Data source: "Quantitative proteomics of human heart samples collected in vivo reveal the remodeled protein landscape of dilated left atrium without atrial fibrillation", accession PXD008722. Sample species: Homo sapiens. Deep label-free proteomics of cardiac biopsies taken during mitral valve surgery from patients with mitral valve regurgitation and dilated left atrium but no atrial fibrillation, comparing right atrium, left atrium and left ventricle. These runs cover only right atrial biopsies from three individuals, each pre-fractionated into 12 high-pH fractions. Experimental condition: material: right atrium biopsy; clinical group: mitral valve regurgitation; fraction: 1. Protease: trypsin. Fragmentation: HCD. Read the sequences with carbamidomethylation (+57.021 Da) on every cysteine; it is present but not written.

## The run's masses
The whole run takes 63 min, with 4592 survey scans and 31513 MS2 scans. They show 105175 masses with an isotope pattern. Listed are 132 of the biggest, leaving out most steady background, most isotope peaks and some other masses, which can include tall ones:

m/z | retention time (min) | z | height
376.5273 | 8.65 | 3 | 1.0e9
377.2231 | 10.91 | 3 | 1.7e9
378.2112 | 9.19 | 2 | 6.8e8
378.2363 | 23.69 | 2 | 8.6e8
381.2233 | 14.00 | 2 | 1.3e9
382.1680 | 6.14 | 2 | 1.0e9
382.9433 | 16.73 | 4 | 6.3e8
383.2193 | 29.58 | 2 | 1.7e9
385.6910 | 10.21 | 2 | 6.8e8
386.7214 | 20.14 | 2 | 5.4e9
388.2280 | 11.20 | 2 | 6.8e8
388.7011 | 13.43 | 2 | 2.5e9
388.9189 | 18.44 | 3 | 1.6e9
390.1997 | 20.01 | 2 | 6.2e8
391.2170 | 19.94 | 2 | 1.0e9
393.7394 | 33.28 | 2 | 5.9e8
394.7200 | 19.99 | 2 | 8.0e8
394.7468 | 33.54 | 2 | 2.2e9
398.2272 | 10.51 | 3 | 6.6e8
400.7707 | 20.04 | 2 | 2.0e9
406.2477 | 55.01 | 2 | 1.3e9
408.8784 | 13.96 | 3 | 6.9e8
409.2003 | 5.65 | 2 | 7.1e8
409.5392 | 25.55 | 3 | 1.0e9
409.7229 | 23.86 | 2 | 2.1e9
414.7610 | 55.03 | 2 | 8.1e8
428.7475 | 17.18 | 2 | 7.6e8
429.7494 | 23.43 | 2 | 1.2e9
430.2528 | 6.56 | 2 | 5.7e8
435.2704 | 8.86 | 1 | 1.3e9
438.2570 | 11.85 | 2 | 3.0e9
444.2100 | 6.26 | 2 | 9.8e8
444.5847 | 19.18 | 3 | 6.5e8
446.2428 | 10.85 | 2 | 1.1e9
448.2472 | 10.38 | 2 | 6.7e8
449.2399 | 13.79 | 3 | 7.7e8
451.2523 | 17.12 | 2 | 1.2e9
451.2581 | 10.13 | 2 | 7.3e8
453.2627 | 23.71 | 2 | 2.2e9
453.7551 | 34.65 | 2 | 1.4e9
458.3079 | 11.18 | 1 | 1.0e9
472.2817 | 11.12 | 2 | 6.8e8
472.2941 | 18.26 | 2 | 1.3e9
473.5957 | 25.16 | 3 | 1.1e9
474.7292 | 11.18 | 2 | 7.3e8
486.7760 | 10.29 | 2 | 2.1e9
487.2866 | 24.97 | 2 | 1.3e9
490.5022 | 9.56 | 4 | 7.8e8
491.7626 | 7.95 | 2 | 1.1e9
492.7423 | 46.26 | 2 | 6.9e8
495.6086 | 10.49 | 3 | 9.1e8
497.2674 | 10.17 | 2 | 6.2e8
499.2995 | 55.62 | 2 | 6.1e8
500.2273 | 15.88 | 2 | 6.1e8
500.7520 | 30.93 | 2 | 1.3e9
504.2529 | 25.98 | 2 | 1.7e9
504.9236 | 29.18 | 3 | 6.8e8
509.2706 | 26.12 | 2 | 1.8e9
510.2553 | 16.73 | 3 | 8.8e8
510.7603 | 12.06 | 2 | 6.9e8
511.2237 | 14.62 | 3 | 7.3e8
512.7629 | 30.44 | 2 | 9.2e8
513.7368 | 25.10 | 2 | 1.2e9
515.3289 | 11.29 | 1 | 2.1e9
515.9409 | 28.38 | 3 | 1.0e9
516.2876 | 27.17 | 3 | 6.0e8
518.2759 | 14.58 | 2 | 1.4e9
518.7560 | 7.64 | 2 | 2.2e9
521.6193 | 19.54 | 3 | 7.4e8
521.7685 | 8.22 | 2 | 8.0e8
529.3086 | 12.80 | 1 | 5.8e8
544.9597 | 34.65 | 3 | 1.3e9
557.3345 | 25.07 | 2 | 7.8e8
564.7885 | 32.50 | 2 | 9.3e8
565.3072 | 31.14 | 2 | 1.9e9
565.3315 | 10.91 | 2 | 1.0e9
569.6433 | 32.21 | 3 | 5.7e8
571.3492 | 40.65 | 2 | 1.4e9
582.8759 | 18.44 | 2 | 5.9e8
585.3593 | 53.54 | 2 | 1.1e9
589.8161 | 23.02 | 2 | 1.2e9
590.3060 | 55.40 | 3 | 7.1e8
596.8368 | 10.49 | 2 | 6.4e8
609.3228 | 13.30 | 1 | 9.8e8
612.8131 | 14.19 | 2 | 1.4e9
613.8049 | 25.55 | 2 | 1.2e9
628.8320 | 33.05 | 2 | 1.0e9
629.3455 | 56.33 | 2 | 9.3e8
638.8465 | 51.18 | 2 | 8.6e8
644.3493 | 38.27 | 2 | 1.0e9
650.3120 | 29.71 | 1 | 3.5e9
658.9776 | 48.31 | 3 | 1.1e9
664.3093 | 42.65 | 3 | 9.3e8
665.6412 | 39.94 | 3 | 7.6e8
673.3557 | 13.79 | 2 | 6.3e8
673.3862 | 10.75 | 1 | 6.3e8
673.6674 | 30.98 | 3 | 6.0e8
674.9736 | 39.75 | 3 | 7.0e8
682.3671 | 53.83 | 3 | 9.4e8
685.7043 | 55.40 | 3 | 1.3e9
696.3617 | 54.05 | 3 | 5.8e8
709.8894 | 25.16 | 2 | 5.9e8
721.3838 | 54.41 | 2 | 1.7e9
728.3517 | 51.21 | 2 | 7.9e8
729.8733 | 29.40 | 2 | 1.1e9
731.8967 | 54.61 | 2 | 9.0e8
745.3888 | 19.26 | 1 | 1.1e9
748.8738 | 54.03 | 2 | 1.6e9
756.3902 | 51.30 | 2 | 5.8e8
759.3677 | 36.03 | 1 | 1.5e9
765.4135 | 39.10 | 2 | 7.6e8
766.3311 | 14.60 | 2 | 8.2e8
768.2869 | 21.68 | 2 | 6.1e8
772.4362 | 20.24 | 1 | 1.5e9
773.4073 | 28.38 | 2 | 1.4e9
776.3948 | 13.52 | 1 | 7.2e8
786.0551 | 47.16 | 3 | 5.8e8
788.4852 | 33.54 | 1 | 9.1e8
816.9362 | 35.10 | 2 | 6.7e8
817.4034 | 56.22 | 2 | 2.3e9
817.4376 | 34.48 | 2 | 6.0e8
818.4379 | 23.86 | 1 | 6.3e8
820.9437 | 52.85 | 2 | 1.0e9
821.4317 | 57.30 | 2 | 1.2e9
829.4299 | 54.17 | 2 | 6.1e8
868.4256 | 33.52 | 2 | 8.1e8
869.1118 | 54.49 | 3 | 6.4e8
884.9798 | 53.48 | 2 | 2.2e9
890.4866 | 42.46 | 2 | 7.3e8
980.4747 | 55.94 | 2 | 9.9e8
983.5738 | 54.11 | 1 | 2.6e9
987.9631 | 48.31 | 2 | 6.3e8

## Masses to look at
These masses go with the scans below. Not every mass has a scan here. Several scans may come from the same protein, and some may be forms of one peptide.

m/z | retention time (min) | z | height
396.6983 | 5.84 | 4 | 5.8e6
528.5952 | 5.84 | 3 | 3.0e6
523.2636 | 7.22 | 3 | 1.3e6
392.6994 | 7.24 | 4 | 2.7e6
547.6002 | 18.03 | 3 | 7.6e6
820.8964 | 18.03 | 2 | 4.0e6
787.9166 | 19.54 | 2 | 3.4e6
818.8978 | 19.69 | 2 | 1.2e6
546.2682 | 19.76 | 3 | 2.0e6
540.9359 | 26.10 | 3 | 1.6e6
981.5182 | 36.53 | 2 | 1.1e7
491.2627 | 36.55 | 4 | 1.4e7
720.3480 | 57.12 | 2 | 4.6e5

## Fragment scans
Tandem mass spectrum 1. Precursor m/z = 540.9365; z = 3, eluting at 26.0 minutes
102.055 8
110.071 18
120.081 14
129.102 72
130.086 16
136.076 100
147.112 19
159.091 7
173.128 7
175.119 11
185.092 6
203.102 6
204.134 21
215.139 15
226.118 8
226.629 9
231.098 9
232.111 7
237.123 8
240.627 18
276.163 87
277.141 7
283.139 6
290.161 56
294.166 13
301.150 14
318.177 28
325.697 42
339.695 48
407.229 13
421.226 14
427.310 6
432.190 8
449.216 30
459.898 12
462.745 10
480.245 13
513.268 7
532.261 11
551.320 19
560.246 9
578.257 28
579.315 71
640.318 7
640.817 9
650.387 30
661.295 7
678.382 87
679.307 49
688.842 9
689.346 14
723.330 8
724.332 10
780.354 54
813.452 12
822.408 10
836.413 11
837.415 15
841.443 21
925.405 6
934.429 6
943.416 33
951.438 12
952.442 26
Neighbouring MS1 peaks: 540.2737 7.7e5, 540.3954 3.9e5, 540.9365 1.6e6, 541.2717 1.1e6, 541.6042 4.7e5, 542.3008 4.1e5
Ions assigned: y1 147.112; y2 204.134; y3 318.177; y4 449.216; y5 578.257; y6 679.307; y7 780.354; y8 943.416; b2 294.166; b3 480.245; b3++ 240.627; b4 579.315; b4++ 290.161; b5 678.382; b5++ 339.695; b6 841.443; b6++ 421.226; y1-H2O 129.102; y1-NH3 130.086; y3-NH3 301.150; y4-NH3 432.190; y5-H2O 560.246; y6-H2O 661.295; y8-H2O 925.405; b2-NH3 277.141; b3-NH3++ 232.111; b7-H2O++ 462.745; b8-H2O++ 513.268; a4 551.320; a5 650.387; a6 813.452; int. TT-H2O 185.092; int. TT 203.102; int. TE 231.098; E immonium 102.055; H immonium 110.071; Y immonium 136.076; W immonium 159.091
First choice: HRWVVYTTEMNGK (prob. 99%)

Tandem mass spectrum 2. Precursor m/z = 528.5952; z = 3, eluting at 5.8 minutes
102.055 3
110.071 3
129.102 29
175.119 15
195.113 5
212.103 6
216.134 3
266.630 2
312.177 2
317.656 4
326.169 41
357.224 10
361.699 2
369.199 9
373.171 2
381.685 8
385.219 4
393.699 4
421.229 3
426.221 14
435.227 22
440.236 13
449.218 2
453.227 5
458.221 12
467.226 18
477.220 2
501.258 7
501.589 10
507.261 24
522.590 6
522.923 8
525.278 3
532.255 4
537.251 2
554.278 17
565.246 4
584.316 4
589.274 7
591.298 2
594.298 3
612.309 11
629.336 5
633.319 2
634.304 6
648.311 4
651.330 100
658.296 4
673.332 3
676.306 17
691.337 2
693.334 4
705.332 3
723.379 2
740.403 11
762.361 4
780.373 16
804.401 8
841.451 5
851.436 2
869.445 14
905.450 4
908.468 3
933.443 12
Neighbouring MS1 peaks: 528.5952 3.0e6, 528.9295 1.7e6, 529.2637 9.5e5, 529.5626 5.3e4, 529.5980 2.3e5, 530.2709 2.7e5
Ions assigned: y1 175.119; y2 312.177; y3 369.199; y4 440.236; y5 554.278; y6 651.330; y6++ 326.169; y7 780.373; y8 908.468; b3 385.219; b4 532.255; b4++ 266.630; b5 589.274; b6 676.306; b7 804.401; b8 933.443; b8++ 467.226; b13++ 705.332; y5-NH3 537.251; y6-NH3 634.304; y6-NH3++ 317.656; y7-H2O 762.361; y7-H2O++ 381.685; b5-CH4SO 525.278; b6-CH4SO 612.309; b6-H2O 658.296; b7-CH4SO 740.403; b7-H2O++ 393.699; b8-CH4SO 869.445; b8-H2O++ 458.221; a3 357.224; a6 648.311; a8 905.450; prec-CH4SO+++ 507.261; prec-H2O+++ 522.590; prec-NH3+++ 522.923; int. PN 212.103; int. SK 216.134; int. PNAGH 477.220; E immonium 102.055; H immonium 110.071
First choice: REVM(ox)GSKEPNAGHR (prob. 99%)

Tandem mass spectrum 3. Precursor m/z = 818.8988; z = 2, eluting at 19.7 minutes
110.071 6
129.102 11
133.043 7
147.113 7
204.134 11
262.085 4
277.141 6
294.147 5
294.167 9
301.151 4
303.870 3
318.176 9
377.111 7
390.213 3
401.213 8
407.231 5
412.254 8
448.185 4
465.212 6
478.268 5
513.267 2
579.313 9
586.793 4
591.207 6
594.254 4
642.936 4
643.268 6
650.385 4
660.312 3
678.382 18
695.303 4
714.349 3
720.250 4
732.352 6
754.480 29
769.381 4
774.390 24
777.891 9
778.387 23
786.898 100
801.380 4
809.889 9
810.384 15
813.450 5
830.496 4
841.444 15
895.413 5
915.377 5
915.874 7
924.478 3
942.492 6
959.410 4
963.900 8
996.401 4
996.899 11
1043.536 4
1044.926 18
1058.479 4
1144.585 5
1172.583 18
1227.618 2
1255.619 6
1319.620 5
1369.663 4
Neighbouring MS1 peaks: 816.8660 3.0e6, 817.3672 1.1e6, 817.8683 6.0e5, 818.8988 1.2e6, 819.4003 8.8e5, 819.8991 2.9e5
Against scan 1, the neutral mass is about 16.00 Da heavier. Shared peaks include that scan's b2, b4, b5, b6, y1, y2 and y3. Moved by the same mass: scan 1's y4 to 465.212, y5 to 594.254, y6 to 695.303, y8 to 959.410.
Ions assigned: y1 147.113; y2 204.134; y3 318.176; y4 465.212; y5 594.254; y6 695.303; y8 959.410; y9 1058.479; b2 294.167; b4 579.313; b5 678.382; b6 841.444; b7 942.492; b8 1043.536; b9 1172.583; b9++ 586.793; b10 1319.620; b10++ 660.312; y1-H2O 129.102; y3-NH3 301.151; y4-CH4SO 401.213; y4-NH3 448.185; y7-CH4SO 732.352; y8-CH4SO 895.413; b2-NH3 277.141; b7-H2O 924.478; b8-H2O++ 513.267; b10-CH4SO 1255.619; b11-CH4SO 1369.663; a5 650.385; a6 813.450; a9 1144.585; prec-CH4SO++ 786.898; prec-H2O++ 809.889; prec-NH3++ 810.384; H immonium 110.071
First choice: HRWVVYTTEM(ox)NGK (prob. 99%)

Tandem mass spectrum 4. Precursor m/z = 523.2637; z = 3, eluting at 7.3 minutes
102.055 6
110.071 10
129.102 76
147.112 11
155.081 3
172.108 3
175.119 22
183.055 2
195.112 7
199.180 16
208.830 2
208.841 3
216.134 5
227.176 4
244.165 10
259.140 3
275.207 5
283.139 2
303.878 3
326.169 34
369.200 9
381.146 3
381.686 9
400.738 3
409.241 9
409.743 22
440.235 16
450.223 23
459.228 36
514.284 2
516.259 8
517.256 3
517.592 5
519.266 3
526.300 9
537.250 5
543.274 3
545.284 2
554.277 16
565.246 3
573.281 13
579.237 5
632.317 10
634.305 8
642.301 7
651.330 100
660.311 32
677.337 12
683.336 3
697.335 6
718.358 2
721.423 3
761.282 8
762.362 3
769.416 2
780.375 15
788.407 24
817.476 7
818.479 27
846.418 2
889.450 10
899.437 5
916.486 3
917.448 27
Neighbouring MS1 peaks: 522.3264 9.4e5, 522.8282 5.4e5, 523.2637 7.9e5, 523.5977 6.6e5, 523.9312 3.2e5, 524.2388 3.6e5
Compared with scan 2, the neutral mass is about 15.99 Da lighter. Recurring here: scan 2's y1, y3, y4, y5, y6, y6++ and y7. Moved by the same mass: scan 2's b4 to 516.259, b5 to 573.281, b6 to 660.311, b7 to 788.407, b8 to 917.448.
Ions assigned: y1 175.119; y3 369.200; y4 440.235; y5 554.277; y6 651.330; y6++ 326.169; y7 780.375; b4 516.259; b5 573.281; b6 660.311; b7 788.407; b8 917.448; b8++ 459.228; b13++ 697.335; y5-NH3 537.250; y6-NH3 634.305; y7-H2O 762.362; y7-H2O++ 381.686; b6-H2O 642.301; b8-H2O 899.437; b8-H2O++ 450.223; a5 545.284; a6 632.317; a8 889.450; prec-H2O+++ 517.256; prec-NH3+++ 517.592; int. SK 216.134; int. PNA 283.139; E immonium 102.055; H immonium 110.071
First choice: REVMGSKEPNAGHR (prob. 99%)

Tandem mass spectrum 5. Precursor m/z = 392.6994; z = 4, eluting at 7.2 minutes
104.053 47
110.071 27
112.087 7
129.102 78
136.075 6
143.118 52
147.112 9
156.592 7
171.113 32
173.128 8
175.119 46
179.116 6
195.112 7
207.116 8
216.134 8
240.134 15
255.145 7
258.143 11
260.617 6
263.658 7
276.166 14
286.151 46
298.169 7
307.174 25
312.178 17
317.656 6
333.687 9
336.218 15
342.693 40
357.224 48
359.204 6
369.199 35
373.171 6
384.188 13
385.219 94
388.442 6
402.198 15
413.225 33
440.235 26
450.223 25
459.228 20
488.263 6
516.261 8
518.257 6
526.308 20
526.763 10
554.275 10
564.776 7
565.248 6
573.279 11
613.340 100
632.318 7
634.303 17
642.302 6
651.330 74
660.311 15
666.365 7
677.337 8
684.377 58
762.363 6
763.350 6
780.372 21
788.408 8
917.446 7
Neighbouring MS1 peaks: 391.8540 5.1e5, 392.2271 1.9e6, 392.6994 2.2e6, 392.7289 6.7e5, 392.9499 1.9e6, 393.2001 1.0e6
The same neutral mass as scan 4, at another charge and at about the same time. Shared peaks include scan 4's b8, b8++, y1, y3, y4, y5, y6 and y7.
Ions assigned: y1 175.119; y2 312.178; y2++ 156.592; y3 369.199; y4 440.235; y5 554.275; y6 651.330; y7 780.372; y10++ 526.763; b2 286.151; b3 385.219; b4 516.261; b5 573.279; b6 660.311; b7 788.408; b8 917.446; b8++ 459.228; b10++ 564.776; y6-NH3 634.303; y6-NH3++ 317.656; y7-H2O 762.363; y7-NH3 763.350; b6-H2O 642.302; b8-H2O++ 450.223; a3 357.224; a4 488.263; a6 632.318; prec-NH3++++ 388.442; int. SK 216.134; int. KE-H2O 240.134; int. KE 258.143; int. GSKE 402.198; M immonium 104.053; H immonium 110.071; R-NH3 immonium 112.087
First choice: REVMGSKEPNAGHR (prob. 99%)

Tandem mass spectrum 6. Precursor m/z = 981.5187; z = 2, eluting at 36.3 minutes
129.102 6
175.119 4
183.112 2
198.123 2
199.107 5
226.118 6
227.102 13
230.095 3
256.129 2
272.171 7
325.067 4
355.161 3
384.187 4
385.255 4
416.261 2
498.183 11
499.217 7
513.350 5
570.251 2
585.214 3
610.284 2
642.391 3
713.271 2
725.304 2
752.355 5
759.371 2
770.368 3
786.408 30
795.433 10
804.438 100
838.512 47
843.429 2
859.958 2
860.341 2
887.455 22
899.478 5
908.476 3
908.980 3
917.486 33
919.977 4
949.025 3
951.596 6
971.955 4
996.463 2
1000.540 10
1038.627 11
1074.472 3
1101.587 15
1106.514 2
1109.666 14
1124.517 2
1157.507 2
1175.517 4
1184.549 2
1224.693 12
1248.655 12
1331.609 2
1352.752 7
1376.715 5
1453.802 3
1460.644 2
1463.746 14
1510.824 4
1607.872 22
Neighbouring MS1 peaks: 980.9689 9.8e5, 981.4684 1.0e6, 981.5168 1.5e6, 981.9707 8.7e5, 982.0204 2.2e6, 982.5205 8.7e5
Ions assigned: y1 175.119; y2 272.171; y3 385.255; y4 513.350; y5 642.391; y7 838.512; y8 951.596; y9 1038.627; y10 1109.666; y11 1224.693; y12 1352.752; y13 1453.802; y14 1510.824; y15 1607.872; y15++ 804.438; y17++ 917.486; b3 226.118; b4 355.161; b7 610.284; b12 1124.517; y15-H2O++ 795.433; y16-H2O++ 859.958; y17-H2O++ 908.476; y17-NH3++ 908.980; b12-H2O 1106.514; a3 198.123; int. PE-CO 199.107; int. PE 227.102; int. PGT 256.129; int. PGTQ 384.187; int. PGTQD 499.217; int. PGTQDA 570.251
First choice: GAPEPGTQDASIPVEKLPR (prob. 99%)

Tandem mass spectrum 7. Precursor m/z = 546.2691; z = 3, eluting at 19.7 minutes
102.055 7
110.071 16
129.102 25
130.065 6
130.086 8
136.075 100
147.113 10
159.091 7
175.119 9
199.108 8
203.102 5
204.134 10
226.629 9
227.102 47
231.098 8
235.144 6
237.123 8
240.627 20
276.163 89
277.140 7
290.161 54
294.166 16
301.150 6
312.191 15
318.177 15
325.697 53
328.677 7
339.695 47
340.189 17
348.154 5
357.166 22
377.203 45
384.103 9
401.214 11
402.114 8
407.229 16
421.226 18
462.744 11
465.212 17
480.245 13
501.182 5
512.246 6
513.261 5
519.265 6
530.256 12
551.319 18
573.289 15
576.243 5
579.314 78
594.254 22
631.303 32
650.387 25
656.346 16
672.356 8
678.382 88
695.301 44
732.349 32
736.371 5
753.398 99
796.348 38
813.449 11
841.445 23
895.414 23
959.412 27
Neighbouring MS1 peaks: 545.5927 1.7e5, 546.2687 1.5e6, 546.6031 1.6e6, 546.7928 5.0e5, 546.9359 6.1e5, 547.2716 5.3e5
Same neutral mass as scan 3, at another charge and at about the same time. Shared peaks include scan 3's b6, y1, y2, y3, y4, y5, y6 and y8.
Ions assigned: y1 147.113; y2 204.134; y3 318.177; y4 465.212; y5 594.254; y6 695.301; y6++ 348.154; y7 796.348; y8 959.412; b2 294.166; b3 480.245; b3++ 240.627; b4 579.314; b4++ 290.161; b5 678.382; b5++ 339.695; b6 841.445; b6++ 421.226; y1-H2O 129.102; y1-NH3 130.086; y3-NH3 301.150; y4-CH4SO 401.214; y5-CH4SO 530.256; y5-H2O 576.243; y6-CH4SO 631.303; y7-CH4SO 732.349; y8-CH4SO 895.414; b2-NH3 277.140; b7-H2O++ 462.744; a4 551.319; a5 650.387; a6 813.449; int. TT 203.102; int. TE 231.098; E immonium 102.055; H immonium 110.071; Y immonium 136.075; W immonium 159.091
First choice: HRWVVYTTEM(ox)NGK (prob. 99%)

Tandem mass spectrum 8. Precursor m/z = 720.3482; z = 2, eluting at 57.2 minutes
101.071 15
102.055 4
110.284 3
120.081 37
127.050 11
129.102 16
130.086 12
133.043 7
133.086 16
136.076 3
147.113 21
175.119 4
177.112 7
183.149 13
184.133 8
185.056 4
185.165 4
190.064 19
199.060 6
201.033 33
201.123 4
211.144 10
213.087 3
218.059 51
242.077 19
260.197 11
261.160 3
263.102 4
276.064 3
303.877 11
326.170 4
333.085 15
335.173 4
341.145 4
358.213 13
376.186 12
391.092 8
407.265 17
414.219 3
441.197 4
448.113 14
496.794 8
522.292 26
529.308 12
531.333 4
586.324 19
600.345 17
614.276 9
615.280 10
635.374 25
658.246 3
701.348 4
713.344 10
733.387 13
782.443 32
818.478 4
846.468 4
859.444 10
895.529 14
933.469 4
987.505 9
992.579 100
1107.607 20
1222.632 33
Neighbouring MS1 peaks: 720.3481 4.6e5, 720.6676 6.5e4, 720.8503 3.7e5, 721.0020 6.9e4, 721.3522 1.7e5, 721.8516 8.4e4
Ions assigned: y1 147.113; y2 260.197; y3 407.265; y4 522.292; y5 635.374; y6 782.443; y7 895.529; y8 992.579; y8++ 496.794; y9 1107.607; y10 1222.632; b2 218.059; b3 333.085; b4 448.113; b6 658.246; y1-H2O 129.102; y1-NH3 130.086; a2 190.064; int. PL-CO 183.149; int. PL 211.144; int. DP 213.087; int. LF 261.160; int. DF 263.102; int. CD 276.064; int. DPL 326.170; int. PLF 358.213; int. FLD 376.186; int. CDD 391.092; int. DDPL 441.197; int. PLFLD 586.324; int. PLFLDF 733.387; F immonium 120.081; C(cam) immonium 133.043
First choice: GCDDPLFLDFLK (prob. 99%)

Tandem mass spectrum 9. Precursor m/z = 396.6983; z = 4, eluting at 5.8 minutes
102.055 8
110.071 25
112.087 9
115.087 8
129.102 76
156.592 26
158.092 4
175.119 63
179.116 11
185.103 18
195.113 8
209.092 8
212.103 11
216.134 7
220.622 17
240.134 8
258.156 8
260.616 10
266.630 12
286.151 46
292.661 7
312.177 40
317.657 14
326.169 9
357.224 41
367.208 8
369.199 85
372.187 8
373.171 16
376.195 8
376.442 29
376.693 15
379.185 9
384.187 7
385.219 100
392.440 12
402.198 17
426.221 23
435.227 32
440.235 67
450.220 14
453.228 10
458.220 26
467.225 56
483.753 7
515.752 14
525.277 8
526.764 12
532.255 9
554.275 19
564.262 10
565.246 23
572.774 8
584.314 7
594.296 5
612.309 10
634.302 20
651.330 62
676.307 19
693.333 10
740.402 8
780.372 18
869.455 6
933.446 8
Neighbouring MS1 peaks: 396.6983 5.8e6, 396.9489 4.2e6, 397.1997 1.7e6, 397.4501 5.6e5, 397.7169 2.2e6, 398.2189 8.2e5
The same neutral mass as scan 2, at another charge and at about the same time. The peaks in common include scan 2's y1, y2, y3, y4, y5, y6, y6++ and y7.
Ions assigned: y1 175.119; y2 312.177; y2++ 156.592; y3 369.199; y3++ 185.103; y4 440.235; y4++ 220.622; y5 554.275; y6 651.330; y6++ 326.169; y7 780.372; y10++ 526.764; b2 286.151; b3 385.219; b4 532.255; b4++ 266.630; b6 676.307; b8 933.446; b8++ 467.225; b9++ 515.752; b10++ 572.774; y1-NH3 158.092; y6-NH3 634.302; y6-NH3++ 317.657; b3-H2O 367.208; b5-CH4SO 525.277; b6-CH4SO 612.309; b7-CH4SO 740.402; b8-H2O++ 458.220; b10-NH3++ 564.262; a2 258.156; a3 357.224; prec-NH3++++ 392.440; int. PN 212.103; int. SK 216.134; int. GSKE 402.198; E immonium 102.055; H immonium 110.071; R-NH3 immonium 112.087
First choice: REVM(ox)GSKEPNAGHR (prob. 99%)

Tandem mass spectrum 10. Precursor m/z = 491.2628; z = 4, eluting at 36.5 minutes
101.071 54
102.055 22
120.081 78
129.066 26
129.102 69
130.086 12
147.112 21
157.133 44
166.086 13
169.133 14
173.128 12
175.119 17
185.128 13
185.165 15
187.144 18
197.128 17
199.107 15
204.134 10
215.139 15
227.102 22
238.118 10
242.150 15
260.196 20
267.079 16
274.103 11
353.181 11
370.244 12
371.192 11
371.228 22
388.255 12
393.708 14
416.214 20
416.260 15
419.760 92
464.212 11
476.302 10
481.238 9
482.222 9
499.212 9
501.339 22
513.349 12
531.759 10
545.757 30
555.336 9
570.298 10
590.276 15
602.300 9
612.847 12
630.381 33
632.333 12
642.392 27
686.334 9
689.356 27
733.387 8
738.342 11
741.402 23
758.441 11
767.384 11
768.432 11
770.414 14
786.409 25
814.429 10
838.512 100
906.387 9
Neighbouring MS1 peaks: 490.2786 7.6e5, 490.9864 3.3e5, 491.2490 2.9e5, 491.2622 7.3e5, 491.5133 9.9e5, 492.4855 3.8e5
The same neutral mass as scan 6, in a different charge state and at about the same time. The peaks in common include that scan's y1, y4, y5 and y7.
Ions assigned: y1 175.119; y4 513.349; y5 642.392; y7 838.512; y7++ 419.760; y8++ 476.302; y10++ 555.336; y11++ 612.847; b2 129.066; b8 738.342; b10-H2O 906.387; a2 101.071; int. DAS 274.103; int. EKL 371.228; int. PEPGT 482.222; int. PGTQD 499.212; E immonium 102.055
First choice: GAPEPGTQDASIPVEKLPR (prob. 99%)
Likely interfering peptide: ALKDEEKM(ox)ELQEIQLK [z=4] - y1 147.112; b2 185.128; y2 260.196; y3 388.255; y4 501.339; y5 630.381; b6 686.334; y6 758.441; b7 814.429

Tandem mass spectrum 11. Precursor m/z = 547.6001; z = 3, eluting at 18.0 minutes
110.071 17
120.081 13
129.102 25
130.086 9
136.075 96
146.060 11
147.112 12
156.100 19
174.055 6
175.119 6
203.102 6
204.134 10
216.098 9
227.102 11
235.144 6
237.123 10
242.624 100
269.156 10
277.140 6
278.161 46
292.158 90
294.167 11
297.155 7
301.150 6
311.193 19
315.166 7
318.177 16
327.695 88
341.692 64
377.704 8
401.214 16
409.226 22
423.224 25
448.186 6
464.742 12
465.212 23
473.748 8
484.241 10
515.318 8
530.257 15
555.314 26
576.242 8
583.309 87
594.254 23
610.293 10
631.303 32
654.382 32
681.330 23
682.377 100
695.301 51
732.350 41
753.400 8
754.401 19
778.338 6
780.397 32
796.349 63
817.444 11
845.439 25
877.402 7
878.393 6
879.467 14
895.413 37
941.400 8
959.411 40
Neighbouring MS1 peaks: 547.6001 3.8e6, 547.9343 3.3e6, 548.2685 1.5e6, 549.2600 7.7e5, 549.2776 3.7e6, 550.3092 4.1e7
Against scan 7, this peptide measures about 3.99 Da heavier. Shared peaks include that scan's y1, y2, y3, y4, y5, y6, y7 and y8. Moved by the same mass, divided by the ion's charge: scan 7's b3 to 484.241, b3++ to 242.624, b4 to 583.309, b4++ to 292.158, b5 to 682.377.
Ions assigned: y1 147.112; y2 204.134; y3 318.177; y4 465.212; y5 594.254; y6 695.301; y7 796.349; y8 959.411; b2 294.167; b3 484.241; b3++ 242.624; b4 583.309; b4++ 292.158; b5 682.377; b5++ 341.692; b6 845.439; b6++ 423.224; b7++ 473.748; y1-H2O 129.102; y1-NH3 130.086; y3-NH3 301.150; y4-CH4SO 401.214; y4-NH3 448.186; y5-CH4SO 530.257; y5-H2O 576.242; y6-CH4SO 631.303; y7-CH4SO 732.350; y7-H2O 778.338; y8-CH4SO 895.413; y8-H2O 941.400; b2-NH3 277.140; b7-H2O++ 464.742; a4 555.314; a5 654.382; a6 817.444; int. TT 203.102; H immonium 110.071; Y immonium 136.075
First choice: HRW(kyn)VVYTTEM(ox)NGK (prob. 90%)

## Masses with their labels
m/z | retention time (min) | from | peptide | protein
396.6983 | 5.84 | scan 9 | REVM(ox)GSKEPNAGHR | SIRT5
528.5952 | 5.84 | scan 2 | REVM(ox)GSKEPNAGHR | SIRT5
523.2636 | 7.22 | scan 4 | REVMGSKEPNAGHR | SIRT5
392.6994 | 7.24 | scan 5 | REVMGSKEPNAGHR | SIRT5
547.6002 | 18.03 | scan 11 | HRW(kyn)VVYTTEM(ox)NGK | NDUFA12
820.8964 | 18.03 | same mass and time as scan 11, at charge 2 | HRW(kyn)VVYTTEM(ox)NGK | NDUFA12
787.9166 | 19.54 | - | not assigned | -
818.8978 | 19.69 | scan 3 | HRWVVYTTEM(ox)NGK | NDUFA12
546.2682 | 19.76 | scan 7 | HRWVVYTTEM(ox)NGK | NDUFA12
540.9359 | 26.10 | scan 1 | HRWVVYTTEMNGK | NDUFA12
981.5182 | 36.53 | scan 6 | GAPEPGTQDASIPVEKLPR | SIRT5
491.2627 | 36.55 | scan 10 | GAPEPGTQDASIPVEKLPR | SIRT5
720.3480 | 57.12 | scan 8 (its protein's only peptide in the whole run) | GCDDPLFLDFLK | DYRK2 (rests on one peptide)

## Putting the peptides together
- Scans 2, 4, 5, 6, 9 and 10: 2 peptides of NAD-dependent protein deacylase sirtuin-5, mitochondrial (SIRT5, Q9NXA8). These scans cover residues 106-119 and 188-206 of its 310 residues.